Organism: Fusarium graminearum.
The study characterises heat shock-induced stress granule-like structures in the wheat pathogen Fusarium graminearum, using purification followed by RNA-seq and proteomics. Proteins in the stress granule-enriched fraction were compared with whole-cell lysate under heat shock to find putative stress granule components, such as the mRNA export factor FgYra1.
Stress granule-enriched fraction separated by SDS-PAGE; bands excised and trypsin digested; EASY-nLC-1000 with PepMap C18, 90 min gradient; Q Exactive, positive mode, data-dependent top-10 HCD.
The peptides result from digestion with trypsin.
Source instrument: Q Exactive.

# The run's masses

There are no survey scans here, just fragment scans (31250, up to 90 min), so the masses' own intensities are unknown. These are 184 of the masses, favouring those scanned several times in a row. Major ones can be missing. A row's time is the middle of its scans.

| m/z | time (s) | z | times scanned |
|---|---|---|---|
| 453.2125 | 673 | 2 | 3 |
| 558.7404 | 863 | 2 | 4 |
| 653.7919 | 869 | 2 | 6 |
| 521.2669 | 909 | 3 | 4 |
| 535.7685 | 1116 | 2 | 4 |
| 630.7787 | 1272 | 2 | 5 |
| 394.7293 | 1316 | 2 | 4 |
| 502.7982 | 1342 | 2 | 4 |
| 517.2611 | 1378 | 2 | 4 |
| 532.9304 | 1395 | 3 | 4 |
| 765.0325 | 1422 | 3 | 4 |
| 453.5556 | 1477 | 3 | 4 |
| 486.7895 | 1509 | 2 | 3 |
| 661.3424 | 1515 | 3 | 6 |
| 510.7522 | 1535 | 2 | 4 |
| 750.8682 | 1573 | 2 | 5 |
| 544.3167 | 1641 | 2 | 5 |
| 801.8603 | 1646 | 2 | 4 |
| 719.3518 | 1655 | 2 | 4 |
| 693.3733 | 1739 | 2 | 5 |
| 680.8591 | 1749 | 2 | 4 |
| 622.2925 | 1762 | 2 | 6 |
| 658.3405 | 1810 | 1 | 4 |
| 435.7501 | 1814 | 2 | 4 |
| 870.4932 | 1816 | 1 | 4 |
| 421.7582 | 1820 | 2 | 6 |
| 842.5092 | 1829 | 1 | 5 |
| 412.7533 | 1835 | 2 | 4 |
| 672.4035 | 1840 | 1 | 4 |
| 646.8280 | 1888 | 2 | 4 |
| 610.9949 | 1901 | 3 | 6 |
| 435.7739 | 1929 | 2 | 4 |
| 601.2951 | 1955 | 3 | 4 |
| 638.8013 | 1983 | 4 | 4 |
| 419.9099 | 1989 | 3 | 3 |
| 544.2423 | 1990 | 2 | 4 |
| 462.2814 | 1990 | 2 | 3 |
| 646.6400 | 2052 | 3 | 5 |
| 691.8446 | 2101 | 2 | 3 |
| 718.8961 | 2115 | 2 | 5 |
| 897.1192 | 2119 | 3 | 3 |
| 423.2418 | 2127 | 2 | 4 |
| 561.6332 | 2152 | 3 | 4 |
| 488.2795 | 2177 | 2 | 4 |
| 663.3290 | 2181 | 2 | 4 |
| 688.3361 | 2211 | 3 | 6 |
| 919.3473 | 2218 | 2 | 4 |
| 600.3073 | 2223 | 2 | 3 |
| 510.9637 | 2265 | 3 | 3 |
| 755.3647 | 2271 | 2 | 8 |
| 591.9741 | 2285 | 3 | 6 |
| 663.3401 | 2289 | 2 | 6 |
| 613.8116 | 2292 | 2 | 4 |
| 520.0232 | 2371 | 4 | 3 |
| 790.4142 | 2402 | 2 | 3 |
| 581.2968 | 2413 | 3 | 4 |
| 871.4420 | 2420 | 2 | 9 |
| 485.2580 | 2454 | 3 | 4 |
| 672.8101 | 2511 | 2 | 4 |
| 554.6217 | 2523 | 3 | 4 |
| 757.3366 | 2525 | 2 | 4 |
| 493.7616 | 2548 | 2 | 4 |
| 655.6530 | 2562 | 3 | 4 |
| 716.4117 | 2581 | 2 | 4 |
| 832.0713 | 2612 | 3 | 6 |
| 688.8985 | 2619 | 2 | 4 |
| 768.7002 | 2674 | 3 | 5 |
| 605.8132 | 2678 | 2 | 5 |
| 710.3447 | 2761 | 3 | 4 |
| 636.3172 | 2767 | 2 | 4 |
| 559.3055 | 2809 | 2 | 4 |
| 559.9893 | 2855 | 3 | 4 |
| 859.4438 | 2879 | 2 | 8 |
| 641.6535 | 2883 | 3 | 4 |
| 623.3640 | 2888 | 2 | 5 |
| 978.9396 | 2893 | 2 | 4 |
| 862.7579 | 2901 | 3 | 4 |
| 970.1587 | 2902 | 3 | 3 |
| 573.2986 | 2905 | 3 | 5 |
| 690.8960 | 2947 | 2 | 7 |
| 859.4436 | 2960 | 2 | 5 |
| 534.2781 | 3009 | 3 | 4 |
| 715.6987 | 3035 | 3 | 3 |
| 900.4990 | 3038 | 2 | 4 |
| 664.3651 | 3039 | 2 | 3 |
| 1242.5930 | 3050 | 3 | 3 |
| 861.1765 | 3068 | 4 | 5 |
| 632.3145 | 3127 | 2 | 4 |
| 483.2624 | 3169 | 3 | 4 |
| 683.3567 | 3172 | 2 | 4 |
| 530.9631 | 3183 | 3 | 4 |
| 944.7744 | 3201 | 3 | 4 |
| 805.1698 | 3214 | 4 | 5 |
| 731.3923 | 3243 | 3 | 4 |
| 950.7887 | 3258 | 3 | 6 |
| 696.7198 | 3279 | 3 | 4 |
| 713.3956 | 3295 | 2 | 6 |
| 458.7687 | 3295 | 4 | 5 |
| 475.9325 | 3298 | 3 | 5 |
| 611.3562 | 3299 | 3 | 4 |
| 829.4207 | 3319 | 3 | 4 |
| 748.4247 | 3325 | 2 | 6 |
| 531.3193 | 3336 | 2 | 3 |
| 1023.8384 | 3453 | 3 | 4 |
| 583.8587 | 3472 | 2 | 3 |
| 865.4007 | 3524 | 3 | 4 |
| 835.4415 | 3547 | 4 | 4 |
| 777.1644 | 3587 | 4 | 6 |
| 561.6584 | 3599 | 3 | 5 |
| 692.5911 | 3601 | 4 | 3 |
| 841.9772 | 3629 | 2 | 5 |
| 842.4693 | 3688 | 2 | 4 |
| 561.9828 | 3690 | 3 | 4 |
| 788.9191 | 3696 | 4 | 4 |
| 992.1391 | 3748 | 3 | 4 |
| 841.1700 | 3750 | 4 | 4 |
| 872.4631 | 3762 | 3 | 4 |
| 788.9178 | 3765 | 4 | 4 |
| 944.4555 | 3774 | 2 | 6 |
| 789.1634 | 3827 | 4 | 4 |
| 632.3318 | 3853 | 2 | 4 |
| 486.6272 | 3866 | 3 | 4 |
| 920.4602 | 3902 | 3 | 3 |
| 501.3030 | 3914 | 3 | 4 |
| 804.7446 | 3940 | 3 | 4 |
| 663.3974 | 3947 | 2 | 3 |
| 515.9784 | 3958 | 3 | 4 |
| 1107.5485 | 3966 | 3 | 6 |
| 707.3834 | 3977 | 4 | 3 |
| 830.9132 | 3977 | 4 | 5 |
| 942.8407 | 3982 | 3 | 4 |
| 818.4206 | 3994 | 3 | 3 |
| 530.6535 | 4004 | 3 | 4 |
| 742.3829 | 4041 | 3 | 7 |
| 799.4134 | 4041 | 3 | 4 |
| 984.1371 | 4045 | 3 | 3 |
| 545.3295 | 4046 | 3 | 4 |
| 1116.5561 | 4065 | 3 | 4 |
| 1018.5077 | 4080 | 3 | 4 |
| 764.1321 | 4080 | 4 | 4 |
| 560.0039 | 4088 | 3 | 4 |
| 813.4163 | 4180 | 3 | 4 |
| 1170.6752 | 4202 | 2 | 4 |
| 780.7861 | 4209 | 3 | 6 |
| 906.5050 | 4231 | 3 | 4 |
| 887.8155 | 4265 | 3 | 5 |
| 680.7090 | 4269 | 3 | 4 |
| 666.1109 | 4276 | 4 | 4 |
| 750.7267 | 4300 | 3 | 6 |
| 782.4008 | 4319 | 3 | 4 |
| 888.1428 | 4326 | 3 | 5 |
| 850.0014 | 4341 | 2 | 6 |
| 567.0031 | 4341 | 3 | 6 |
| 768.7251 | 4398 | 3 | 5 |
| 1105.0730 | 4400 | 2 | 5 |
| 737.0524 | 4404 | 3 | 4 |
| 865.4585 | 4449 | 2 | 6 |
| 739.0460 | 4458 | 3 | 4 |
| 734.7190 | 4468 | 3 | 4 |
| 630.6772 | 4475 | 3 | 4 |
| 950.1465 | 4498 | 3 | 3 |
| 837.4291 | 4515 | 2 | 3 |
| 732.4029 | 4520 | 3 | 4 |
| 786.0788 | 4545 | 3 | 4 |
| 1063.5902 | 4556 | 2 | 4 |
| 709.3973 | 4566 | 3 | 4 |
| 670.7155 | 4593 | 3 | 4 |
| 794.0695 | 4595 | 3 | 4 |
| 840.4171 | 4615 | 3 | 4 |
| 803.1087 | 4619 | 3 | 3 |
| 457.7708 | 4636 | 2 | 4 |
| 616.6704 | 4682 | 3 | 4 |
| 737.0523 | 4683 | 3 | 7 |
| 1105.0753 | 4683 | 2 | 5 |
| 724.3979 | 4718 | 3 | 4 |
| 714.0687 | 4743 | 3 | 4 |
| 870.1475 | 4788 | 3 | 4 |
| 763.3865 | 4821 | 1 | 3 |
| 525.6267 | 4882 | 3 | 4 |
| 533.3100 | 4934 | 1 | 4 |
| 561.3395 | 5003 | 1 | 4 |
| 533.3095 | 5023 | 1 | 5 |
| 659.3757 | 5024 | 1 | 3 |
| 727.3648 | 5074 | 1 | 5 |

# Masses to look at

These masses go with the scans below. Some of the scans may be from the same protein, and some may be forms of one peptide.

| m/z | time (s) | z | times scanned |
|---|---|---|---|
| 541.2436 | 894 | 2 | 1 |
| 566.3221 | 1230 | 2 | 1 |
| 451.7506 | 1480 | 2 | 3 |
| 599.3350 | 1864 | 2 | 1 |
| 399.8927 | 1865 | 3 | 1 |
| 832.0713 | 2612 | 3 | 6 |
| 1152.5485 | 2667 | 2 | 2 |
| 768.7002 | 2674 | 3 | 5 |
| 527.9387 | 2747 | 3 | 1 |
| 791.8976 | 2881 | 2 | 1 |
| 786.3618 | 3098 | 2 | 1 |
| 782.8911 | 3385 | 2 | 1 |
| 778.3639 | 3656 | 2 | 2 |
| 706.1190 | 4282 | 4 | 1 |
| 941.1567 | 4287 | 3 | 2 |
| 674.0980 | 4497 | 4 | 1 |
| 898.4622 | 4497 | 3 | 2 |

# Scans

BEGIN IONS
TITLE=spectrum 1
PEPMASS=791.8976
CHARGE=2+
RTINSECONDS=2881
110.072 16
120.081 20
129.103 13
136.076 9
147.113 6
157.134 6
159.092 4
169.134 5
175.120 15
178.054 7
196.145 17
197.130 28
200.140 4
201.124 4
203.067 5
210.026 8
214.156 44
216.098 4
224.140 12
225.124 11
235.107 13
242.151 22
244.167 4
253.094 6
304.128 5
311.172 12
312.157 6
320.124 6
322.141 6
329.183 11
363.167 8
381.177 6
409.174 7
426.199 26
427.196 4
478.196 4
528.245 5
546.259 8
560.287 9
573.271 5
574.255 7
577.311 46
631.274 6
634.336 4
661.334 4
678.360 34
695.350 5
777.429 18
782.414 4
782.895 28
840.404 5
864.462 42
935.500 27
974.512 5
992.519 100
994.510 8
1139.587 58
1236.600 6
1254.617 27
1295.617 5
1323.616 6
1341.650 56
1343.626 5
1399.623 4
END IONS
Candidate: QLSN(+0.98)FGASVTPFASR [0.90]
From: BAR domain-containing protein (FUG_LOCUS511941, A0A679NUG2, Gibberella zeae)
Peak annotations: y1 at 175.120 | y5 at 577.311 | y6 at 678.360 | y7 at 777.429 | y8 at 864.462 | y9 at 935.500 | y10 at 992.519 | y11 at 1139.587 | y12 at 1254.617 | y13 at 1341.650 | b2 at 242.151 | b3 at 329.183 | y5-NH3 at 560.287 | y6-NH3 at 661.334 | y10-H2O at 974.512 | y12-H2O at 1236.600 | b2-H2O at 224.140 | b2-NH3 at 225.124 | b3-H2O at 311.172 | b3-NH3 at 312.157 | b4-H2O at 426.199 | b5-H2O at 573.271 | b5-NH3 at 574.255 | b6-NH3 at 631.274 | a2 at 214.156 | precursor-H2O^2+ at 782.895 | internal LS at 201.124 | internal SN(+0.98) at 203.067 | internal GAS at 216.098 | internal N(+0.98)FG at 320.124 | internal FGAS at 363.167 | imm. F at 120.081

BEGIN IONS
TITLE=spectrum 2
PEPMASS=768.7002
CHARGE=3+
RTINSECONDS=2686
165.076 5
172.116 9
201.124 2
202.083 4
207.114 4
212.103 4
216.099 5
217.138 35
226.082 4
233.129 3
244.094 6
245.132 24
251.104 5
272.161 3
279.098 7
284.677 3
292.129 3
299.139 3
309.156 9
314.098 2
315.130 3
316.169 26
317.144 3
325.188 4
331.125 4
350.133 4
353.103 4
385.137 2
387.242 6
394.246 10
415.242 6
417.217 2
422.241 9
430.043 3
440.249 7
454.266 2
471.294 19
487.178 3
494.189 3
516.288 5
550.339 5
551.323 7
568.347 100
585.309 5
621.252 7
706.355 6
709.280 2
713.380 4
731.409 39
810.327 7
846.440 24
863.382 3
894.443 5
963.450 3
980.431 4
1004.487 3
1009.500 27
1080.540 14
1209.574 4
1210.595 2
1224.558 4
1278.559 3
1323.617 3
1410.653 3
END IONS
Candidate: MLAVTSQYSNEAYDYPPNIK [0.99]
From: BAR domain-containing protein (FUG_LOCUS511941, A0A679NUG2, Gibberella zeae)
Peak annotations: y4 at 471.294 | y5 at 568.347 | y5^2+ at 284.677 | y6 at 731.409 | y7 at 846.440 | y8 at 1009.500 | y9 at 1080.540 | y10 at 1209.574 | y11 at 1323.617 | y12 at 1410.653 | b2 at 245.132 | b3 at 316.169 | b4 at 415.242 | b5 at 516.288 | b8 at 894.443 | b11 at 1224.558 | y4-NH3 at 454.266 | y5-NH3 at 551.323 | b6-H2O at 585.309 | b12-NH3 at 1278.559 | a2 at 217.138 | a4 at 387.242 | internal VT at 201.124 | internal SN at 202.083 | internal PN at 212.103 | internal SQ at 216.099 | internal NE-H2O at 226.082 | internal NE at 244.094 | internal YS at 251.104 | internal AVT at 272.161 | internal YD at 279.098 | internal QY at 292.129 | internal TSQ-H2O at 299.139 | internal PPN at 309.156 | internal NEA at 315.130 | internal TSQ at 317.144 | internal PNI at 325.188 | internal SNE at 331.125 | internal AYD at 350.133 | internal PPNI at 422.241 | internal YSNE at 494.189

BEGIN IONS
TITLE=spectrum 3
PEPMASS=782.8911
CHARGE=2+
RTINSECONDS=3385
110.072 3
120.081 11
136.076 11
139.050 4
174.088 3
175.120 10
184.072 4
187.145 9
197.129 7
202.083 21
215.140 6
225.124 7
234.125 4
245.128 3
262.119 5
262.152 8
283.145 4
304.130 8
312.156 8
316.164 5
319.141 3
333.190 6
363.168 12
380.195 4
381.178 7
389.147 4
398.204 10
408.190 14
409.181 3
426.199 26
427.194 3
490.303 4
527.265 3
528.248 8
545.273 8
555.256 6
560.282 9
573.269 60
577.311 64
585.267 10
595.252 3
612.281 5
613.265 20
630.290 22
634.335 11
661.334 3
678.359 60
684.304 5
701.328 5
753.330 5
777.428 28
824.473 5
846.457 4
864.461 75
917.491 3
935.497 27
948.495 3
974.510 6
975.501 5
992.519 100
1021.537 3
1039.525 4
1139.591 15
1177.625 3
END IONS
Compared with scan 1, the neutral mass is about 18.01 Da lighter. Shared peaks include scan 1's y1, y5, y6, y7, y8, y9, y10 and y11.
Candidate: (-17.03)-QLSNFGASVTPFASR [0.99]
From: BAR domain-containing protein (FUG_LOCUS511941, A0A679NUG2, Gibberella zeae)
Peak annotations: y1 at 175.120 | y2 at 262.152 | y3 at 333.190 | y5 at 577.311 | y6 at 678.359 | y7 at 777.428 | y8 at 864.461 | y9 at 935.497 | y10 at 992.519 | y11 at 1139.591 | b2 at 225.124 | b3 at 312.156 | b4 at 426.199 | b5 at 573.269 | b6 at 630.290 | b7 at 701.328 | y2-NH3 at 245.128 | y3-NH3 at 316.164 | y5-NH3 at 560.282 | y6-NH3 at 661.334 | y8-H2O at 846.457 | y9-H2O at 917.491 | y10-H2O at 974.510 | y10-NH3 at 975.501 | b4-H2O at 408.190 | b5-H2O at 555.256 | b6-H2O at 612.281 | b6-NH3 at 613.265 | b7-NH3 at 684.304 | a2 at 197.129 | a4 at 398.204 | a5 at 545.273 | internal SN-CO at 174.088 | internal SN-H2O at 184.072 | internal SN at 202.083 | internal NF-CO at 234.125 | internal NF at 262.119 | internal NFG at 319.141 | internal FGAS at 363.168 | imm. F at 120.081

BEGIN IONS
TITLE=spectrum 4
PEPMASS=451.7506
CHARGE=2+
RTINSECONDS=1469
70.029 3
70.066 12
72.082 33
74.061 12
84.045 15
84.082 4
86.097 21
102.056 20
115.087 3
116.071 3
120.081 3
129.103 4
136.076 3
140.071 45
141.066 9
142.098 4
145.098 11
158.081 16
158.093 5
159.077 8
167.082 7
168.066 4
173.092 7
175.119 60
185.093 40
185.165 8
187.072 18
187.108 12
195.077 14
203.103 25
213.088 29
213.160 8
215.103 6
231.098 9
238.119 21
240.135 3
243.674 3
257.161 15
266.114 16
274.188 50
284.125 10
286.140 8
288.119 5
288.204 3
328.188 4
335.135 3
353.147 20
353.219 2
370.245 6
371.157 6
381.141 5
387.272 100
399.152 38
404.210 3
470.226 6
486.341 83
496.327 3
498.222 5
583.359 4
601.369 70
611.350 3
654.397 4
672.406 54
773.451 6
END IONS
Candidate: ETADVIVR [0.99]
From: Uncharacterized protein (MDCFG202_LOCUS51025, A0A8H3JUD4, Gibberella zeae)
Peak annotations: y1 at 175.119 | y2 at 274.188 | y3 at 387.272 | y4 at 486.341 | y4^2+ at 243.674 | y5 at 601.369 | y6 at 672.406 | y7 at 773.451 | b2 at 231.098 | y1-NH3 at 158.093 | y2-NH3 at 257.161 | y3-NH3 at 370.245 | y5-H2O at 583.359 | y6-H2O at 654.397 | b2-H2O at 213.088 | b3-H2O at 284.125 | b4-H2O at 399.152 | b5-H2O at 498.222 | a1 at 102.056 | a2 at 203.103 | internal TA-CO at 145.098 | internal AD-CO at 159.077 | internal TA at 173.092 | internal VI-CO at 185.165 | internal AD at 187.072 | internal DV-CO at 187.108 | internal VI at 213.160 | internal DV at 215.103 | internal ADV at 286.140 | internal TAD at 288.119 | internal DVI at 328.188 | imm. V at 72.082 | imm. T at 74.061 | imm. E-H2O at 84.045 | imm. L/I at 86.097

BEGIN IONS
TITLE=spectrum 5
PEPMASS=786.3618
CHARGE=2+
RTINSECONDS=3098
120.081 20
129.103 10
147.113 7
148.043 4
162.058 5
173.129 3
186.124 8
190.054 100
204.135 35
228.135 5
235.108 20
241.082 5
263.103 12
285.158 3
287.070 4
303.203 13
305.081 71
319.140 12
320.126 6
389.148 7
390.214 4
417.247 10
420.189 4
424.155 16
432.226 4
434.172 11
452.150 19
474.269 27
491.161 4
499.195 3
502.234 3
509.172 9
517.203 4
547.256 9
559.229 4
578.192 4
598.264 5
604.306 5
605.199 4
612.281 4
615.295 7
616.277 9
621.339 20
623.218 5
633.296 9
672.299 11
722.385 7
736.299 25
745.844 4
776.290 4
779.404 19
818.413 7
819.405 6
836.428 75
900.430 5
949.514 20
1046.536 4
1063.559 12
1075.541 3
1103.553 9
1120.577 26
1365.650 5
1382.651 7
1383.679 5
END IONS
Candidate: (+42.01)-M(+15.99)DFGNLGGTFGNVGK [0.99]
From: BAR domain-containing protein (FUG_LOCUS511941, A0A679NUG2, Gibberella zeae)
Peak annotations: y1 at 147.113 | y2 at 204.135 | y3 at 303.203 | y4 at 417.247 | y5 at 474.269 | y6 at 621.339 | y7 at 722.385 | y8 at 779.404 | y9 at 836.428 | y10 at 949.514 | y11 at 1063.559 | y12 at 1120.577 | b1 at 190.054 | b2 at 305.081 | b3 at 452.150 | b4 at 509.172 | b5 at 623.218 | b6 at 736.299 | y1-H2O at 129.103 | y2-H2O at 186.124 | y6-NH3 at 604.306 | y9-H2O at 818.413 | y9-NH3 at 819.405 | y11-NH3 at 1046.536 | y12-NH3 at 1103.553 | y14-NH3 at 1365.650 | b2-CH4SO at 241.082 | b2-H2O at 287.070 | b4-H2O at 491.161 | b5-H2O at 605.199 | b6-CH4SO at 672.299 | b7-NH3 at 776.290 | a1 at 162.058 | a3 at 424.155 | internal NL at 228.135 | internal DF-CO at 235.108 | internal DF at 263.103 | internal GNL at 285.158 | internal FGN at 319.140 | internal DFG at 320.126 | internal TFGN at 420.189 | internal FGNL at 432.226 | internal DFGN at 434.172 | imm. F at 120.081

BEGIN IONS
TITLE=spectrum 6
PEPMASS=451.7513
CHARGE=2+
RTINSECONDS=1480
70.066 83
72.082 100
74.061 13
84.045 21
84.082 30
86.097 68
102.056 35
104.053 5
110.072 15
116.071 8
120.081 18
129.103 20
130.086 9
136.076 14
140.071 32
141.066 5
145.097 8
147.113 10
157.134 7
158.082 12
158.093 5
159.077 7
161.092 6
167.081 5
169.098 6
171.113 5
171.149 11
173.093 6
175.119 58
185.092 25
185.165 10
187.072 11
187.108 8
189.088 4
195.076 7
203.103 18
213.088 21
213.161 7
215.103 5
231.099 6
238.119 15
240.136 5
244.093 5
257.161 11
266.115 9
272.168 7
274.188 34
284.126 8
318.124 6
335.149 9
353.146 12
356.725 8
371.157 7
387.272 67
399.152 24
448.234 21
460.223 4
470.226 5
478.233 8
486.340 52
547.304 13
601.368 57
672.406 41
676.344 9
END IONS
Same precursor as scan 4 and at about the same time. The peaks in common include scan 4's b2, y1, y2, y3, y4, y5 and y6.
Candidate: ETADVIVR [0.99]
From: Uncharacterized protein (MDCFG202_LOCUS51025, A0A8H3JUD4, Gibberella zeae)
Peak annotations: y1 at 175.119 | y2 at 274.188 | y3 at 387.272 | y4 at 486.340 | y5 at 601.368 | y6 at 672.406 | b2 at 231.099 | y1-NH3 at 158.093 | y2-NH3 at 257.161 | b2-H2O at 213.088 | b3-H2O at 284.126 | b4-H2O at 399.152 | a1 at 102.056 | a2 at 203.103 | internal TA-CO at 145.097 | internal AD-CO at 159.077 | internal TA at 173.093 | internal VI-CO at 185.165 | internal AD at 187.072 | internal DV-CO at 187.108 | internal VI at 213.161 | internal DV at 215.103 | imm. V at 72.082 | imm. T at 74.061 | imm. E-H2O at 84.045 | imm. L/I at 86.097

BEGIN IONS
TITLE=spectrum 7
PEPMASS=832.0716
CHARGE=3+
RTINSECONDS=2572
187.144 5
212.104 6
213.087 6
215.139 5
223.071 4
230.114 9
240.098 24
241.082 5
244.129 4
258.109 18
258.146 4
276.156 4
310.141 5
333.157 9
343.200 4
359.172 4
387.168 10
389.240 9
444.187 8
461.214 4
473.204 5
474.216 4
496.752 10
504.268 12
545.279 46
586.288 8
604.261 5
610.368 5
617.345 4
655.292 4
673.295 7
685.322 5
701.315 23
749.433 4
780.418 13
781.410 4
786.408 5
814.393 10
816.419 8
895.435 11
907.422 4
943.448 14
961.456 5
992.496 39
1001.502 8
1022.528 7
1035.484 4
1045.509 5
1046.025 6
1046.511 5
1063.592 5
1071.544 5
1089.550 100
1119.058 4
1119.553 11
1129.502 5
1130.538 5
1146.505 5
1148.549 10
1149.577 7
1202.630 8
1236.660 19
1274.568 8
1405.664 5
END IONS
Candidate: EQFGQTEDKTQLPPDYIDLEK [0.99]
From: BAR domain-containing protein (FUG_LOCUS511941, A0A679NUG2, Gibberella zeae)
Peak annotations: y2 at 276.156 | y3 at 389.240 | y4 at 504.268 | y6 at 780.418 | y7 at 895.435 | y8 at 992.496 | y8^2+ at 496.752 | y9 at 1089.550 | y9^2+ at 545.279 | y10 at 1202.630 | y19^2+ at 1119.058 | b2 at 258.109 | b12 at 1405.664 | y2-H2O at 258.146 | y9-H2O at 1071.544 | b2-H2O at 240.098 | b2-NH3 at 241.082 | b3-H2O at 387.168 | b4-H2O at 444.187 | b6-H2O at 673.295 | b10-H2O at 1146.505 | b11-H2O at 1274.568 | a2 at 230.114 | internal PD at 213.087 | internal DK at 244.129 | internal PPD at 310.141 | internal QFG at 333.157 | internal TQL at 343.200 | internal QFGQ at 461.214 | internal PPDY at 473.204 | internal PPDYI at 586.288 | internal PDYID at 604.261 | internal PPDYID at 701.315 | y19^2+ 13C at 1119.553

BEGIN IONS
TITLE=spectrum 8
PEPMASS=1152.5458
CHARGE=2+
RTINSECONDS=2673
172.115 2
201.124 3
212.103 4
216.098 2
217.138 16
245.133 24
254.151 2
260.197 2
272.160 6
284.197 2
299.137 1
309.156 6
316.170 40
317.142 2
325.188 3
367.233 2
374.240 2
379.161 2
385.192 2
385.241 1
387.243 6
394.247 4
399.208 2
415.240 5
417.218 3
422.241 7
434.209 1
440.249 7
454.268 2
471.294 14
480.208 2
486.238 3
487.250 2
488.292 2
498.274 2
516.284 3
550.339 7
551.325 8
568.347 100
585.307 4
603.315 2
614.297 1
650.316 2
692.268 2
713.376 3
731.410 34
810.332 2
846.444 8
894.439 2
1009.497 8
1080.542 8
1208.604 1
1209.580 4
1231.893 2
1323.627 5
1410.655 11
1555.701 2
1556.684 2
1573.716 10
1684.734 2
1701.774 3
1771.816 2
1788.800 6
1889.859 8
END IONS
The same neutral mass as scan 2, in a different charge state and at about the same time. Recurring here: scan 2's y5, y6, y7, y8, y9, y10, y11 and y12.
Candidate: MLAVTSQYSNEAYDYPPNIK [0.99]
From: BAR domain-containing protein (FUG_LOCUS511941, A0A679NUG2, Gibberella zeae)
Peak annotations: y2 at 260.197 | y3 at 374.240 | y4 at 471.294 | y5 at 568.347 | y6 at 731.410 | y7 at 846.444 | y8 at 1009.497 | y9 at 1080.542 | y10 at 1209.580 | y11 at 1323.627 | y12 at 1410.655 | y13 at 1573.716 | y14 at 1701.774 | y15 at 1788.800 | y16 at 1889.859 | b2 at 245.133 | b3 at 316.170 | b4 at 415.240 | b5 at 516.284 | b6 at 603.315 | b8 at 894.439 | y4-NH3 at 454.268 | y5-NH3 at 551.325 | y14-NH3 at 1684.734 | b5-H2O at 498.274 | b6-H2O at 585.307 | b7-H2O at 713.376 | a2 at 217.138 | a4 at 387.243 | a5 at 488.292 | internal VT at 201.124 | internal PN at 212.103 | internal SQ at 216.098 | internal AVT-H2O at 254.151 | internal AVT at 272.160 | internal LAV at 284.197 | internal PPN at 309.156 | internal PNI at 325.188 | internal SQY at 379.161 | internal PPNI at 422.241 | internal TSQY at 480.208

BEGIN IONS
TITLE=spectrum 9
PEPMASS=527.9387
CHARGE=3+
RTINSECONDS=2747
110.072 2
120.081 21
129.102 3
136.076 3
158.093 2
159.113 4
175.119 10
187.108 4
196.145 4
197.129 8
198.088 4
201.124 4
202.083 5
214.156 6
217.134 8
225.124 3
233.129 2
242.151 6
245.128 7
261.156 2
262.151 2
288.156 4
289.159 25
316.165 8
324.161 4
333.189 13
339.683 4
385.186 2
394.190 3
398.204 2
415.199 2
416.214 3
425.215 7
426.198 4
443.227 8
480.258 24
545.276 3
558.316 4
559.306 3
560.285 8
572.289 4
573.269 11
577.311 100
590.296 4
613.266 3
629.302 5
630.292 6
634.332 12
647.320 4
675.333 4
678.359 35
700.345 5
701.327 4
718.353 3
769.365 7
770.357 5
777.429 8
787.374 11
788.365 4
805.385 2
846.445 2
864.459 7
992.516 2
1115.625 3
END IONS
Relative to scan 1, the neutral mass is about 0.99 Da lighter. Recurring here: scan 1's b2, y1, y5, y6, y7, y8 and y10.
Candidate: QLSNFGASVTPFASR [0.99]
From: BAR domain-containing protein (FUG_LOCUS511941, A0A679NUG2, Gibberella zeae)
Peak annotations: y1 at 175.119 | y2 at 262.151 | y3 at 333.189 | y4 at 480.258 | y5 at 577.311 | y5^2+ at 289.159 | y6 at 678.359 | y6^2+ at 339.683 | y7 at 777.429 | y8 at 864.459 | y10 at 992.516 | b2 at 242.151 | b4 at 443.227 | b5 at 590.296 | b6 at 647.320 | b7 at 718.353 | b8 at 805.385 | y1-NH3 at 158.093 | y2-NH3 at 245.128 | y3-NH3 at 316.165 | y5-H2O at 559.306 | y5-NH3 at 560.285 | y8-H2O at 846.445 | b2-NH3 at 225.124 | b4-H2O at 425.215 | b4-NH3 at 426.198 | b5-H2O at 572.289 | b5-NH3 at 573.269 | b6-H2O at 629.302 | b6-NH3 at 630.292 | b7-H2O at 700.345 | b7-NH3 at 701.327 | b8-H2O at 787.374 | b8-NH3 at 788.365 | a2 at 214.156 | internal SV-CO at 159.113 | internal SV at 187.108 | internal LS at 201.124 | internal SN at 202.083 | internal SVT at 288.156 | imm. F at 120.081

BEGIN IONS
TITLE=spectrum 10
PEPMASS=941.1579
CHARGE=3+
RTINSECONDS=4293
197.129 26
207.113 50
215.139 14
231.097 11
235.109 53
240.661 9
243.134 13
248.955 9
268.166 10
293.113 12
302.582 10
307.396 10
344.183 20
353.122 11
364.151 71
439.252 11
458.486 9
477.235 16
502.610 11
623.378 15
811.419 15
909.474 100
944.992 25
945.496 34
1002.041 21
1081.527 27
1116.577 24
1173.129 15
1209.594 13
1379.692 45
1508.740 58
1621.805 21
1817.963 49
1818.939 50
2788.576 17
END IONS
Candidate: AYEILTELAPVIEGLQSEQEAAYRK [0.90]
From: a variant or close relative of BAR domain-containing protein (FUG_LOCUS511941, A0A679NUG2, Gibberella zeae)
Peak annotations: y9 at 1081.527 | y10 at 1209.594 | y12 at 1379.692 | y13 at 1508.740 | y14 at 1621.805 | y14^2+ at 811.419 | y16 at 1817.963 | y16^2+ at 909.474 | y17^2+ at 944.992 | y20^2+ at 1116.577 | y21^2+ at 1173.129 | b2 at 235.109 | b3 at 364.151 | b4 at 477.235 | a2 at 207.113 | internal PV at 197.129 | internal LT at 215.139 | internal TE at 231.097 | internal EI at 243.134 | internal APV at 268.166 | internal YE at 293.113 | internal LTE at 344.183 | y17^2+ 13C at 945.496

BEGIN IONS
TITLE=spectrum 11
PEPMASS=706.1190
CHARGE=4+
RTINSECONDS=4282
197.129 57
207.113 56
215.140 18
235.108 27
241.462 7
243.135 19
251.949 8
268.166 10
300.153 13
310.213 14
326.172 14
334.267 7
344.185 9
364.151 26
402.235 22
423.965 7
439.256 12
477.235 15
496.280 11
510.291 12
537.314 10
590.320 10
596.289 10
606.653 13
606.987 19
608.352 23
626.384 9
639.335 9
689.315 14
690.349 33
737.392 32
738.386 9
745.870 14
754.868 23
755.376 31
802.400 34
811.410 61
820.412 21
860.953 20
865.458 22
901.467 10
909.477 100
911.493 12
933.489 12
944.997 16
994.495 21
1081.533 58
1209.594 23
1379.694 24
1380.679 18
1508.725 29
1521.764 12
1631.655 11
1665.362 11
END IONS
The same neutral mass as scan 10, in a different charge state and at about the same time. Recurring here: that scan's b4, y9, y10, y12, y13, y14^2+, y16^2+ and y17^2+.
Candidate: AYEILTELAPVIEGLQSEQEAAYRK [0.99]
From: a variant or close relative of BAR domain-containing protein (FUG_LOCUS511941, A0A679NUG2, Gibberella zeae)
Peak annotations: y4 at 537.314 | y5 at 608.352 | y6 at 737.392 | y7 at 865.458 | y8 at 994.495 | y9 at 1081.533 | y10 at 1209.594 | y12 at 1379.694 | y12^2+ at 690.349 | y13 at 1508.725 | y13^2+ at 754.868 | y14^2+ at 811.410 | y15^2+ at 860.953 | y16^2+ at 909.477 | y16^3+ at 606.653 | y17^2+ at 944.997 | b2 at 235.108 | b3 at 364.151 | b4 at 477.235 | b5 at 590.320 | b7 at 820.412 | b8 at 933.489 | y10-H2O^2+ at 596.289 | y13-H2O^2+ at 745.870 | b7-H2O at 802.400 | a2 at 207.113 | internal PV at 197.129 | internal LT at 215.140 | internal EI at 243.135 | internal APV at 268.166 | internal IEG at 300.153 | internal PVI at 310.213 | internal LTE-H2O at 326.172 | internal LTE at 344.185 | internal PVIE at 439.256 | internal PVIEG at 496.280 | y16^3+ 13C at 606.987 | y13^2+ 13C at 755.376

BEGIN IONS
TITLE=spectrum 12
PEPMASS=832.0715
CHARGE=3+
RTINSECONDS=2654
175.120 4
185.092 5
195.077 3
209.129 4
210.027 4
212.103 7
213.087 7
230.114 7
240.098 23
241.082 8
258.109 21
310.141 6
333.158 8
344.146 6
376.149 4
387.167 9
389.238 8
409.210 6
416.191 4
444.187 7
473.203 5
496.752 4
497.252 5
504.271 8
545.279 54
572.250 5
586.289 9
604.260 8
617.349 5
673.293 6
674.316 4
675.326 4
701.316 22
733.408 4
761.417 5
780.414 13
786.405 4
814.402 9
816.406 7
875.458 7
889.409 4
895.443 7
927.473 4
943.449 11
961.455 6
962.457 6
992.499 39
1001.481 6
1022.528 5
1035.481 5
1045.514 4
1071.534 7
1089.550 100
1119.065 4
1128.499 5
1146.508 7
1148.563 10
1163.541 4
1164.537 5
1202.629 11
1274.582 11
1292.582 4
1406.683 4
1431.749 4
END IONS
The same precursor as scan 7. Shared peaks include that scan's y6, y7, y8, y8^2+, y9, y9^2+, y10 and y19^2+.
Candidate: EQFGQTEDKTQLPPDYIDLEK [0.99]
From: BAR domain-containing protein (FUG_LOCUS511941, A0A679NUG2, Gibberella zeae)
Peak annotations: y3 at 389.238 | y4 at 504.271 | y5 at 617.349 | y6 at 780.414 | y7 at 895.443 | y8 at 992.499 | y8^2+ at 496.752 | y9 at 1089.550 | y9^2+ at 545.279 | y10 at 1202.629 | y12 at 1431.749 | y18^2+ at 1045.514 | y19^2+ at 1119.065 | b2 at 258.109 | b10 at 1164.537 | b11 at 1292.582 | y9-H2O at 1071.534 | b2-H2O at 240.098 | b2-NH3 at 241.082 | b3-H2O at 387.167 | b4-H2O at 444.187 | b5-H2O at 572.250 | b6-H2O at 673.293 | b10-H2O at 1146.508 | b11-H2O at 1274.582 | a2 at 230.114 | internal PD-CO at 185.092 | internal PD at 213.087 | internal PPD at 310.141 | internal QFG at 333.158 | internal PDY at 376.149 | internal PPDY at 473.203 | internal PPDYI at 586.289 | internal PDYID at 604.260 | internal PPDYID at 701.316

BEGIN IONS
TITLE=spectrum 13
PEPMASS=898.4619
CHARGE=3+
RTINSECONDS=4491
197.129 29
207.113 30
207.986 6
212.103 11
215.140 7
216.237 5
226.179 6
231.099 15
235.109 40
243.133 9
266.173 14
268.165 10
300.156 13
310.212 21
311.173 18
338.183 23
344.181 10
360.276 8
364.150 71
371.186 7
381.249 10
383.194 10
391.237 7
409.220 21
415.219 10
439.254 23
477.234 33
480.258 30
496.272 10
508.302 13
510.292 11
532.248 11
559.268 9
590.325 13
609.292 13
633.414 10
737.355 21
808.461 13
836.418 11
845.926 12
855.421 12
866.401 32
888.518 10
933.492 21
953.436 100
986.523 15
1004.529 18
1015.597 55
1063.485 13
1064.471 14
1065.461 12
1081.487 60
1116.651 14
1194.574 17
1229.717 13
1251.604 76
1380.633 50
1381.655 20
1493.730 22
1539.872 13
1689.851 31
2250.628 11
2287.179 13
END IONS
Compared with scan 11, this peptide measures about 128.08 Da lighter. Shared peaks include scan 11's b2, b3, b4, b5 and b8. Moved by the same mass: that scan's y4 to 409.220 (y3 here), y5 to 480.258 (y4 here), y8 to 866.401 (y7 here), y9 to 953.436 (y8 here), y10 to 1081.487 (y9 here).
Candidate: AYEILTELAPVIEGLQSEQEAAYR [0.99]
From: a variant or close relative of BAR domain-containing protein (FUG_LOCUS511941, A0A679NUG2, Gibberella zeae)
Peak annotations: y2 at 338.183 | y3 at 409.220 | y4 at 480.258 | y5 at 609.292 | y6 at 737.355 | y7 at 866.401 | y8 at 953.436 | y9 at 1081.487 | y10 at 1194.574 | y11 at 1251.604 | y12 at 1380.633 | y13 at 1493.730 | y15 at 1689.851 | b2 at 235.109 | b3 at 364.150 | b4 at 477.234 | b5 at 590.325 | b8 at 933.492 | b9 at 1004.529 | y9-H2O at 1063.485 | y9-NH3 at 1064.471 | y9-H2O^2+ at 532.248 | y15-H2O^2+ at 836.418 | b9-H2O at 986.523 | a2 at 207.113 | internal PV at 197.129 | internal LT at 215.140 | internal TE at 231.099 | internal EI at 243.133 | internal APV at 268.165 | internal IEG at 300.156 | internal PVI at 310.212 | internal LTE at 344.181 | internal LAPV at 381.249 | internal TELA at 415.219 | internal PVIE at 439.254

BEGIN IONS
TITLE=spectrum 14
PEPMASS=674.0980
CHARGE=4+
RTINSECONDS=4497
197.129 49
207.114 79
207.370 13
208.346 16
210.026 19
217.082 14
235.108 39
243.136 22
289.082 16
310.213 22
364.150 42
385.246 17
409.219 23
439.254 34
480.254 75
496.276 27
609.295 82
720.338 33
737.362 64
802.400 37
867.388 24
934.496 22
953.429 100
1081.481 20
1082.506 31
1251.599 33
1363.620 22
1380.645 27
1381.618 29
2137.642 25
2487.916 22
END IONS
The same neutral mass as scan 13, at another charge and at about the same time. The peaks in common include that scan's y3, y4, y5, y6, y8, y9, y11 and y12.
Candidate: AYEILTELAPVIEGLQSEQEAAYR [0.90]
From: a variant or close relative of BAR domain-containing protein (FUG_LOCUS511941, A0A679NUG2, Gibberella zeae)
Peak annotations: y3 at 409.219 | y4 at 480.254 | y5 at 609.295 | y6 at 737.362 | y8 at 953.429 | y9 at 1081.481 | y11 at 1251.599 | y12 at 1380.645 | b2 at 235.108 | b3 at 364.150 | y6-NH3 at 720.338 | y12-NH3 at 1363.620 | b7-H2O at 802.400 | a2 at 207.114 | internal PV at 197.129 | internal SE at 217.082 | internal EI at 243.136 | internal PVI at 310.213 | internal PVIE at 439.254 | internal PVIEG at 496.276

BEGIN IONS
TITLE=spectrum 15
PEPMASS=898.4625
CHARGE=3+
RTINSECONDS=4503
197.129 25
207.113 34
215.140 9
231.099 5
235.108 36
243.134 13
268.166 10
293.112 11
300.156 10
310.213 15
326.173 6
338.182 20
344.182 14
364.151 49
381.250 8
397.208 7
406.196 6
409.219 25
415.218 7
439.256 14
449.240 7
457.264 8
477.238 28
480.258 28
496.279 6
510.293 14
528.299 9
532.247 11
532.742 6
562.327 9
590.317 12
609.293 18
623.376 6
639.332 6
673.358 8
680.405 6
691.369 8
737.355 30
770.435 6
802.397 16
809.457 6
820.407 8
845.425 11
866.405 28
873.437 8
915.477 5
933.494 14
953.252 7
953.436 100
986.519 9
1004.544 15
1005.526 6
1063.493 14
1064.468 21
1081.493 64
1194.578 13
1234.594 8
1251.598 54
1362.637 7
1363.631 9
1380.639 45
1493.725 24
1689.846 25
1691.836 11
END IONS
The same precursor as scan 13 and at about the same time. Shared peaks include scan 13's y7, y8, y9, y10, y11, y12, y13 and y15.
Candidate: AYEILTELAPVIEGLQSEQEAAYR [0.99]
From: a variant or close relative of BAR domain-containing protein (FUG_LOCUS511941, A0A679NUG2, Gibberella zeae)
Peak annotations: y2 at 338.182 | y3 at 409.219 | y4 at 480.258 | y5 at 609.293 | y6 at 737.355 | y7 at 866.405 | y8 at 953.436 | y9 at 1081.493 | y10 at 1194.578 | y11 at 1251.598 | y12 at 1380.639 | y13 at 1493.725 | y15 at 1689.846 | y15^2+ at 845.425 | b2 at 235.108 | b3 at 364.151 | b4 at 477.238 | b5 at 590.317 | b6 at 691.369 | b7 at 820.407 | b8 at 933.494 | b9 at 1004.544 | y9-H2O at 1063.493 | y9-NH3 at 1064.468 | y9-H2O^2+ at 532.247 | y9-NH3^2+ at 532.742 | y12-H2O at 1362.637 | y12-NH3 at 1363.631 | b6-H2O at 673.358 | b7-H2O at 802.397 | b8-H2O at 915.477 | b9-H2O at 986.519 | a2 at 207.113 | a4 at 449.240 | a5 at 562.327 | internal PV at 197.129 | internal LT at 215.140 | internal TE at 231.099 | internal EI at 243.134 | internal APV at 268.166 | internal YE at 293.112 | internal IEG at 300.156 | internal PVI at 310.213 | internal LTE-H2O at 326.173 | internal LTE at 344.182 | internal LAPV at 381.250 | internal YEI at 406.196 | internal TELA at 415.218 | internal PVIE at 439.256 | internal EILT at 457.264 | internal PVIEG at 496.279

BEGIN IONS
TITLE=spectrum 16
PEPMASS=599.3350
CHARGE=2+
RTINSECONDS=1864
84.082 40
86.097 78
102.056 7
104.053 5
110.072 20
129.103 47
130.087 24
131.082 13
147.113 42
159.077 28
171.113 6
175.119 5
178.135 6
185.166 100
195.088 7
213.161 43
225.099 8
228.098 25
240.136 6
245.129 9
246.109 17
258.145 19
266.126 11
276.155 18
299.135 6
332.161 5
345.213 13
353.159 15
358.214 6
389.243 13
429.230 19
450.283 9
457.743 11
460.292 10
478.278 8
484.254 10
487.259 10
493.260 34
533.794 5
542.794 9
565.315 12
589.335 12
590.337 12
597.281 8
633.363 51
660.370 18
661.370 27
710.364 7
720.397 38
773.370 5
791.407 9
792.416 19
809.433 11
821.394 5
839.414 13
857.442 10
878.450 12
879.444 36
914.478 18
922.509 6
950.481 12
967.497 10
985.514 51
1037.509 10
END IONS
Candidate: LVAGHSPFLEK [0.99]
From: Uncharacterized protein (MDCFG202_LOCUS51025, A0A8H3JUD4, Gibberella zeae)
Peak annotations: y1 at 147.113 | y2 at 276.155 | y3 at 389.243 | y5 at 633.363 | y6 at 720.397 | y7 at 857.442 | y7^2+ at 429.230 | y8 at 914.478 | y8^2+ at 457.743 | y9 at 985.514 | y9^2+ at 493.260 | y10^2+ at 542.794 | b2 at 213.161 | b5 at 478.278 | b6 at 565.315 | b8 at 809.433 | b9 at 922.509 | y1-H2O at 129.103 | y1-NH3 at 130.087 | y2-H2O at 258.145 | y9-H2O at 967.497 | y9-H2O^2+ at 484.254 | y10-H2O^2+ at 533.794 | a2 at 185.166 | a5 at 450.283 | precursor-H2O^2+ at 590.337 | internal VA at 171.113 | internal GH at 195.088 | internal HS at 225.099 | internal PF at 245.129 | internal AGH at 266.126 | internal SPF at 332.161 | internal AGHS at 353.159 | internal PFL at 358.214 | internal PFLE at 487.259 | imm. K-NH3 at 84.082 | imm. L/I at 86.097 | imm. E at 102.056 | imm. H at 110.072
Probably mixed in: TGSASMAEALTR/2 at m/z 597.79, with b2 at 159.077 | y1 at 175.119 | b3 at 246.109 | y4 at 460.292 | y5 at 589.335 | y6 at 660.370 | y7 at 791.407

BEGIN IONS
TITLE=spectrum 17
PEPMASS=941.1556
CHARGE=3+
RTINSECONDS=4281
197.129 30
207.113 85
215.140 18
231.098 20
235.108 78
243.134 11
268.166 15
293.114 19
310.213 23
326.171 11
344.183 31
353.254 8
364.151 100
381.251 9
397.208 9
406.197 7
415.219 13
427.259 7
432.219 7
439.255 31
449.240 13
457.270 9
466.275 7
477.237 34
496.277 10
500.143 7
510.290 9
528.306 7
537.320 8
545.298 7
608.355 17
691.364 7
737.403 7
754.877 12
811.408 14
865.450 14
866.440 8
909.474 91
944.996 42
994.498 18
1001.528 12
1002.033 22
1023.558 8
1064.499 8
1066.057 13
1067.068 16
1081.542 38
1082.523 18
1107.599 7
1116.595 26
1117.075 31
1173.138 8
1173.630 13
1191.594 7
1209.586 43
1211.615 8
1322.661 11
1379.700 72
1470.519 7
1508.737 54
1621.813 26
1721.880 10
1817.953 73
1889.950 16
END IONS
The same neutral mass as scan 11, at another charge and at about the same time. Shared peaks include that scan's y9, y10, y12, y13, y13^2+, y14^2+, y16^2+ and y17^2+.
Candidate: AYEILTELAPVIEGLQSEQEAAYRK [0.99]
From: a variant or close relative of BAR domain-containing protein (FUG_LOCUS511941, A0A679NUG2, Gibberella zeae)
Peak annotations: y3 at 466.275 | y4 at 537.320 | y5 at 608.355 | y6 at 737.403 | y7 at 865.450 | y8 at 994.498 | y9 at 1081.542 | y10 at 1209.586 | y11 at 1322.661 | y12 at 1379.700 | y13 at 1508.737 | y13^2+ at 754.877 | y14 at 1621.813 | y14^2+ at 811.408 | y16 at 1817.953 | y16^2+ at 909.474 | y17^2+ at 944.996 | y18^2+ at 1001.528 | y19^2+ at 1066.057 | y20^2+ at 1116.595 | y21^2+ at 1173.138 | b2 at 235.108 | b3 at 364.151 | b4 at 477.237 | b6 at 691.364 | y9-NH3 at 1064.499 | y10-H2O at 1191.594 | a2 at 207.113 | a4 at 449.240 | internal PV at 197.129 | internal LT at 215.140 | internal TE at 231.098 | internal EI at 243.134 | internal APV at 268.166 | internal YE at 293.114 | internal PVI at 310.213 | internal LTE-H2O at 326.171 | internal LTE at 344.183 | internal LAPV at 381.251 | internal YEI at 406.197 | internal TELA at 415.219 | internal PVIE at 439.255 | internal EILT at 457.270 | internal PVIEG at 496.277 | y18^2+ 13C at 1002.033 | y21^2+ 13C at 1173.630

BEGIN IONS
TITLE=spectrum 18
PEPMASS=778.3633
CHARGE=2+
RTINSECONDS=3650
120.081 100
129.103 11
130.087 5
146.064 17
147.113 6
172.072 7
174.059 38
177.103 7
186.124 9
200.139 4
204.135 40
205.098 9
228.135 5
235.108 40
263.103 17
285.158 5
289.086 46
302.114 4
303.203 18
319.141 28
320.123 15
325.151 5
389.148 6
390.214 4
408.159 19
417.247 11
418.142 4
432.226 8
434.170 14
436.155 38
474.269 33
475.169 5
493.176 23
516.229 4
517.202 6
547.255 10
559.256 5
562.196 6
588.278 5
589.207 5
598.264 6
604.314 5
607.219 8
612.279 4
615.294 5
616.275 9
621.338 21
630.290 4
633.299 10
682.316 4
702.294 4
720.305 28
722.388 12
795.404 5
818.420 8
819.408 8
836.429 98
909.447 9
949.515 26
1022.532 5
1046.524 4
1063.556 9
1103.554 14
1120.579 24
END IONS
Relative to scan 5, this peptide measures about 16.00 Da lighter. Shared peaks include that scan's y4, y5, y6, y7, y9, y10, y11 and y12. Moved by the same mass: scan 5's b1 to 174.059, b2 to 289.086, b3 to 436.155, b4 to 493.176, b5 to 607.219.
Candidate: (+42.01)-MDFGNLGGTFGNVGK [0.99]
From: BAR domain-containing protein (FUG_LOCUS511941, A0A679NUG2, Gibberella zeae)
Peak annotations: y1 at 147.113 | y2 at 204.135 | y3 at 303.203 | y4 at 417.247 | y5 at 474.269 | y6 at 621.338 | y7 at 722.388 | y9 at 836.429 | y10 at 949.515 | y11 at 1063.556 | y12 at 1120.579 | b1 at 174.059 | b2 at 289.086 | b3 at 436.155 | b4 at 493.176 | b5 at 607.219 | b6 at 720.305 | y1-H2O at 129.103 | y1-NH3 at 130.087 | y2-H2O at 186.124 | y6-NH3 at 604.314 | y9-H2O at 818.420 | y9-NH3 at 819.408 | y11-NH3 at 1046.524 | y12-NH3 at 1103.554 | b3-H2O at 418.142 | b4-H2O at 475.169 | b5-H2O at 589.207 | b6-H2O at 702.294 | a1 at 146.064 | a3 at 408.159 | internal GN at 172.072 | internal FG-CO at 177.103 | internal NL-CO at 200.139 | internal FG at 205.098 | internal NL at 228.135 | internal DF-CO at 235.108 | internal DF at 263.103 | internal GNL at 285.158 | internal FGN at 319.141 | internal DFG at 320.123 | internal FGNL at 432.226 | internal DFGN at 434.170 | imm. F at 120.081

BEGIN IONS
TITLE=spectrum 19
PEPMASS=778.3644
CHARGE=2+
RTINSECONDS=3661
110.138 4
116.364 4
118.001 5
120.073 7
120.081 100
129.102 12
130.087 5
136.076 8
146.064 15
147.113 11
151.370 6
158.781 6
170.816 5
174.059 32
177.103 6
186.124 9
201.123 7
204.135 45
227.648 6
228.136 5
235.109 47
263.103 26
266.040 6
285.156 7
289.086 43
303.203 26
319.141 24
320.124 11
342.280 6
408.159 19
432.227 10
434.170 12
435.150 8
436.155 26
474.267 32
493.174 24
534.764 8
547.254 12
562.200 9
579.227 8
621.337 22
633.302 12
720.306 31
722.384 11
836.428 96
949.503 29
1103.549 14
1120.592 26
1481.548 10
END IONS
Same precursor as scan 18 and at about the same time. Recurring here: scan 18's y1, y2, y3, y5, y6, y7, y9 and y10.
Candidate: (+42.01)-MDFGNLGGTFGNVGK [0.99]
From: BAR domain-containing protein (FUG_LOCUS511941, A0A679NUG2, Gibberella zeae)
Peak annotations: y1 at 147.113 | y2 at 204.135 | y3 at 303.203 | y5 at 474.267 | y6 at 621.337 | y7 at 722.384 | y9 at 836.428 | y10 at 949.503 | b1 at 174.059 | b2 at 289.086 | b3 at 436.155 | b4 at 493.174 | b6 at 720.306 | y1-H2O at 129.102 | y1-NH3 at 130.087 | y2-H2O at 186.124 | y12-NH3 at 1103.549 | a1 at 146.064 | a3 at 408.159 | internal NL at 228.136 | internal DF-CO at 235.109 | internal DF at 263.103 | internal GNL at 285.156 | internal FGN at 319.141 | internal DFG at 320.124 | internal FGNL at 432.227 | internal DFGN at 434.170 | imm. F at 120.081

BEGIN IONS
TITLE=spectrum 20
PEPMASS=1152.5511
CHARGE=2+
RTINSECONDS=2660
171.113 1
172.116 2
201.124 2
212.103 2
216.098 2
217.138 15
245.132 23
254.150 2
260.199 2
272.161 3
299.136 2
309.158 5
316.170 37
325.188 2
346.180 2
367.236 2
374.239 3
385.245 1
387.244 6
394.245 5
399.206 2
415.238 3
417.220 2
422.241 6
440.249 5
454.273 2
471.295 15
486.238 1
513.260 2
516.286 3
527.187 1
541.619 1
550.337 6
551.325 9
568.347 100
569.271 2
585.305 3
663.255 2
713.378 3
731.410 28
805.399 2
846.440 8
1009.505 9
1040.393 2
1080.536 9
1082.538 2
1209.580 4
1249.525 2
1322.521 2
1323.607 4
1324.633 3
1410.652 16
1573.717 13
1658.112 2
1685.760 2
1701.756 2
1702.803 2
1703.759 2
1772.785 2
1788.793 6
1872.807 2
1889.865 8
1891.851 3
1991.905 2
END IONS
Same neutral mass as scan 2, in a different charge state and at about the same time. Shared peaks include that scan's y5, y6, y7, y8, y9, y10, y11 and y12.
Candidate: MLAVTSQYSNEAYDYPPNIK [0.99]
From: BAR domain-containing protein (FUG_LOCUS511941, A0A679NUG2, Gibberella zeae)
Peak annotations: y2 at 260.199 | y3 at 374.239 | y4 at 471.295 | y5 at 568.347 | y6 at 731.410 | y7 at 846.440 | y8 at 1009.505 | y9 at 1080.536 | y10 at 1209.580 | y11 at 1323.607 | y12 at 1410.652 | y13 at 1573.717 | y14 at 1701.756 | y15 at 1788.793 | y16 at 1889.865 | b2 at 245.132 | b3 at 316.170 | b4 at 415.238 | b5 at 516.286 | y4-NH3 at 454.273 | y5-NH3 at 551.325 | y16-NH3 at 1872.807 | b6-H2O at 585.305 | a2 at 217.138 | a4 at 387.244 | internal AV at 171.113 | internal VT at 201.124 | internal PN at 212.103 | internal SQ at 216.098 | internal AVT-H2O at 254.150 | internal AVT at 272.161 | internal PPN at 309.158 | internal PNI at 325.188 | internal LAVT at 385.245 | internal PPNI at 422.241

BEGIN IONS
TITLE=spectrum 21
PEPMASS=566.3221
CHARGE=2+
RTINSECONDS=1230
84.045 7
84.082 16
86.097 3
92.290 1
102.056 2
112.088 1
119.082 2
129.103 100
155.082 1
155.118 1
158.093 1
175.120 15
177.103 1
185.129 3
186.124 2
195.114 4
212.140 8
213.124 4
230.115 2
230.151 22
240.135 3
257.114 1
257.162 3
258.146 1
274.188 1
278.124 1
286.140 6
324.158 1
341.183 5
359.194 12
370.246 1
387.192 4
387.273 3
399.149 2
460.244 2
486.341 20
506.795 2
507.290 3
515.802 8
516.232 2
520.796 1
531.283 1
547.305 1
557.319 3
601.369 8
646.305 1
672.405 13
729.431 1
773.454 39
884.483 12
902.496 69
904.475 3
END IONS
Relative to scan 6, this peptide measures about 229.14 Da heavier. Shared peaks include scan 6's y1, y2, y3, y4, y5 and y6. Shifted by that mass: scan 6's b2 to 460.244 (b4 here).
Candidate: TKETADVIVR [0.99]
From: Uncharacterized protein (MDCFG202_LOCUS51025, A0A8H3JUD4, Gibberella zeae)
Peak annotations: y1 at 175.120 | y2 at 274.188 | y3 at 387.273 | y4 at 486.341 | y5 at 601.369 | y6 at 672.405 | y7 at 773.454 | y8 at 902.496 | y9^2+ at 515.802 | b2 at 230.151 | b3 at 359.194 | b4 at 460.244 | b5 at 531.283 | b6 at 646.305 | y1-NH3 at 158.093 | y2-NH3 at 257.162 | y3-NH3 at 370.246 | y8-H2O at 884.483 | y9-H2O^2+ at 506.795 | y9-NH3^2+ at 507.290 | b2-H2O at 212.140 | b2-NH3 at 213.124 | b3-H2O at 341.183 | precursor-H2O^2+ at 557.319 | internal KE-H2O at 240.135 | internal KE at 258.146 | internal ADV at 286.140 | internal TADV at 387.192 | imm. E-H2O at 84.045 | imm. K-NH3 at 84.082 | imm. L/I at 86.097 | imm. E at 102.056 | imm. R-NH3 at 112.088

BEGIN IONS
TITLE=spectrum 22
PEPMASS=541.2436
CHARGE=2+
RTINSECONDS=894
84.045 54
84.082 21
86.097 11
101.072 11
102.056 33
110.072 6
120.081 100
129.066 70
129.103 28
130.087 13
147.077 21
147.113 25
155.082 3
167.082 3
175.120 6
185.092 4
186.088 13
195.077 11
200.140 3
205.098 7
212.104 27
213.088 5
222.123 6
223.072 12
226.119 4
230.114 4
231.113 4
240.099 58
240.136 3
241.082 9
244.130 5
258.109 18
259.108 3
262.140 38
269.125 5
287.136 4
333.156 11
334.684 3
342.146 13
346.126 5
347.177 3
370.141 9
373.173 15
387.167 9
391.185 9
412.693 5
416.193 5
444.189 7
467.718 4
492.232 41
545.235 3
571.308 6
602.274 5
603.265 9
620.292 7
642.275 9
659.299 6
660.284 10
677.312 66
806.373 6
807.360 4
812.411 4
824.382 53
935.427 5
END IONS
Candidate: EQFGQTEDK [0.99]
From: BAR domain-containing protein (FUG_LOCUS511941, A0A679NUG2, Gibberella zeae)
Peak annotations: y1 at 147.113 | y2 at 262.140 | y3 at 391.185 | y4 at 492.232 | y5 at 620.292 | y6 at 677.312 | y7 at 824.382 | y7^2+ at 412.693 | b2 at 258.109 | y1-H2O at 129.103 | y1-NH3 at 130.087 | y2-H2O at 244.130 | y3-H2O at 373.173 | y5-H2O at 602.274 | y5-NH3 at 603.265 | y6-H2O at 659.299 | y6-NH3 at 660.284 | y7-H2O at 806.373 | y7-NH3 at 807.360 | y8-H2O^2+ at 467.718 | b2-H2O at 240.099 | b2-NH3 at 241.082 | b3-H2O at 387.167 | b4-H2O at 444.189 | a1 at 102.056 | a2 at 230.114 | internal GQ at 186.088 | internal FG at 205.098 | internal GQT-H2O at 269.125 | internal GQT at 287.136 | internal QFG at 333.156 | internal TED at 346.126 | imm. E-H2O at 84.045 | imm. K-NH3 at 84.082 | imm. Q at 101.072 | imm. F at 120.081

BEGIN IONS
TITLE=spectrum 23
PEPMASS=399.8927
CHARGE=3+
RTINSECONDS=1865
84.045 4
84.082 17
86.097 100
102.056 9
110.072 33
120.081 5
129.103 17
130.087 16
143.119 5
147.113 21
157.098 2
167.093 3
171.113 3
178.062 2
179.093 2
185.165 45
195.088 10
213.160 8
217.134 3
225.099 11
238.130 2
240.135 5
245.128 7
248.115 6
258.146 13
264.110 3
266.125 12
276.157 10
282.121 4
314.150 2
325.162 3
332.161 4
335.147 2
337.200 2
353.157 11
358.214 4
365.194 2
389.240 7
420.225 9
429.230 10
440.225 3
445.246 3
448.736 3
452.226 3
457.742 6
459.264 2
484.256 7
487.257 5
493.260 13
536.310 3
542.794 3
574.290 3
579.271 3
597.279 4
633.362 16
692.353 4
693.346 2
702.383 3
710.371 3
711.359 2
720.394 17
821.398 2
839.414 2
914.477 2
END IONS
The same neutral mass as scan 16, at another charge and at about the same time. The peaks in common include that scan's y3, y5, y6, y7^2+, y8, y8^2+, y9^2+ and y10^2+.
Candidate: LVAGHSPFLEK [0.99]
From: Uncharacterized protein (MDCFG202_LOCUS51025, A0A8H3JUD4, Gibberella zeae)
Peak annotations: y1 at 147.113 | y2 at 276.157 | y3 at 389.240 | y4 at 536.310 | y5 at 633.362 | y6 at 720.394 | y7^2+ at 429.230 | y8 at 914.477 | y8^2+ at 457.742 | y9^2+ at 493.260 | y10^2+ at 542.794 | b2 at 213.160 | y1-H2O at 129.103 | y1-NH3 at 130.087 | y2-H2O at 258.146 | y6-H2O at 702.383 | y7-H2O^2+ at 420.225 | y8-H2O^2+ at 448.736 | y9-H2O^2+ at 484.256 | a2 at 185.165 | internal VA-CO at 143.119 | internal GH-CO at 167.093 | internal VA at 171.113 | internal GH at 195.088 | internal PF-CO at 217.134 | internal HS at 225.099 | internal PF at 245.128 | internal GHS-H2O at 264.110 | internal AGH at 266.125 | internal GHS at 282.121 | internal SPF-H2O at 314.150 | internal SPF at 332.161 | internal AGHS at 353.157 | internal PFL at 358.214 | internal VAGH at 365.194 | internal SPFL at 445.246 | internal PFLE at 487.257 | imm. E-H2O at 84.045 | imm. K-NH3 at 84.082 | imm. L/I at 86.097 | imm. E at 102.056 | imm. H at 110.072 | imm. F at 120.081

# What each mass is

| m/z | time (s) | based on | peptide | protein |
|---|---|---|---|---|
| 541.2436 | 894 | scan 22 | EQFGQTEDK | BAR domain-containing protein (A0A679NUG2) |
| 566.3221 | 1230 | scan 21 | TKETADVIVR | Uncharacterized protein (A0A8H3JUD4) |
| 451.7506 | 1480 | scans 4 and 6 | ETADVIVR | Uncharacterized protein (A0A8H3JUD4) |
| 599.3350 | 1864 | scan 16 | LVAGHSPFLEK | Uncharacterized protein (A0A8H3JUD4) |
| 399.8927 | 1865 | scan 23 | LVAGHSPFLEK | Uncharacterized protein (A0A8H3JUD4) |
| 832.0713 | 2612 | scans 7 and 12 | EQFGQTEDKTQLPPDYIDLEK | BAR domain-containing protein (A0A679NUG2) |
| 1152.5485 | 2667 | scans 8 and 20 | MLAVTSQYSNEAYDYPPNIK | BAR domain-containing protein (A0A679NUG2) |
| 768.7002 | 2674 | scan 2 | MLAVTSQYSNEAYDYPPNIK | BAR domain-containing protein (A0A679NUG2) |
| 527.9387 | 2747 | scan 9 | QLSNFGASVTPFASR | BAR domain-containing protein (A0A679NUG2) |
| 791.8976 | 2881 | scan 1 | QLSN(+0.98)FGASVTPFASR | BAR domain-containing protein (A0A679NUG2) |
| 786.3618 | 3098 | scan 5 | (+42.01)-M(+15.99)DFGNLGGTFGNVGK | BAR domain-containing protein (A0A679NUG2) |
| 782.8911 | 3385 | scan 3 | (-17.03)-QLSNFGASVTPFASR | BAR domain-containing protein (A0A679NUG2) |
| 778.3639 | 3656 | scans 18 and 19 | (+42.01)-MDFGNLGGTFGNVGK | BAR domain-containing protein (A0A679NUG2) |
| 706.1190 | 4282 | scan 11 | AYEILTELAPVIEGLQSEQEAAYRK | a variant or close relative of BAR domain-containing protein (A0A679NUG2) |
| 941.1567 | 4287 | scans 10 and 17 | AYEILTELAPVIEGLQSEQEAAYRK | a variant or close relative of BAR domain-containing protein (A0A679NUG2) |
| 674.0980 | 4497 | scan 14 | AYEILTELAPVIEGLQSEQEAAYR | a variant or close relative of BAR domain-containing protein (A0A679NUG2) |
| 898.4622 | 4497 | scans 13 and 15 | AYEILTELAPVIEGLQSEQEAAYR | a variant or close relative of BAR domain-containing protein (A0A679NUG2) |

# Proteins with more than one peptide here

- Scans 1, 2, 3, 5, 7, 8, 9, 10, 11, 12, 13, 14, 15, 17, 18, 19, 20 and 22: 7 peptides of BAR domain-containing protein (FUG_LOCUS511941, A0A679NUG2, Gibberella zeae) or of its close relatives.
- Scans 4, 6, 16, 21 and 23: 3 peptides of Uncharacterized protein (MDCFG202_LOCUS51025, A0A8H3JUD4, Gibberella zeae). These scans cover residues 228-248 of its 252 residues.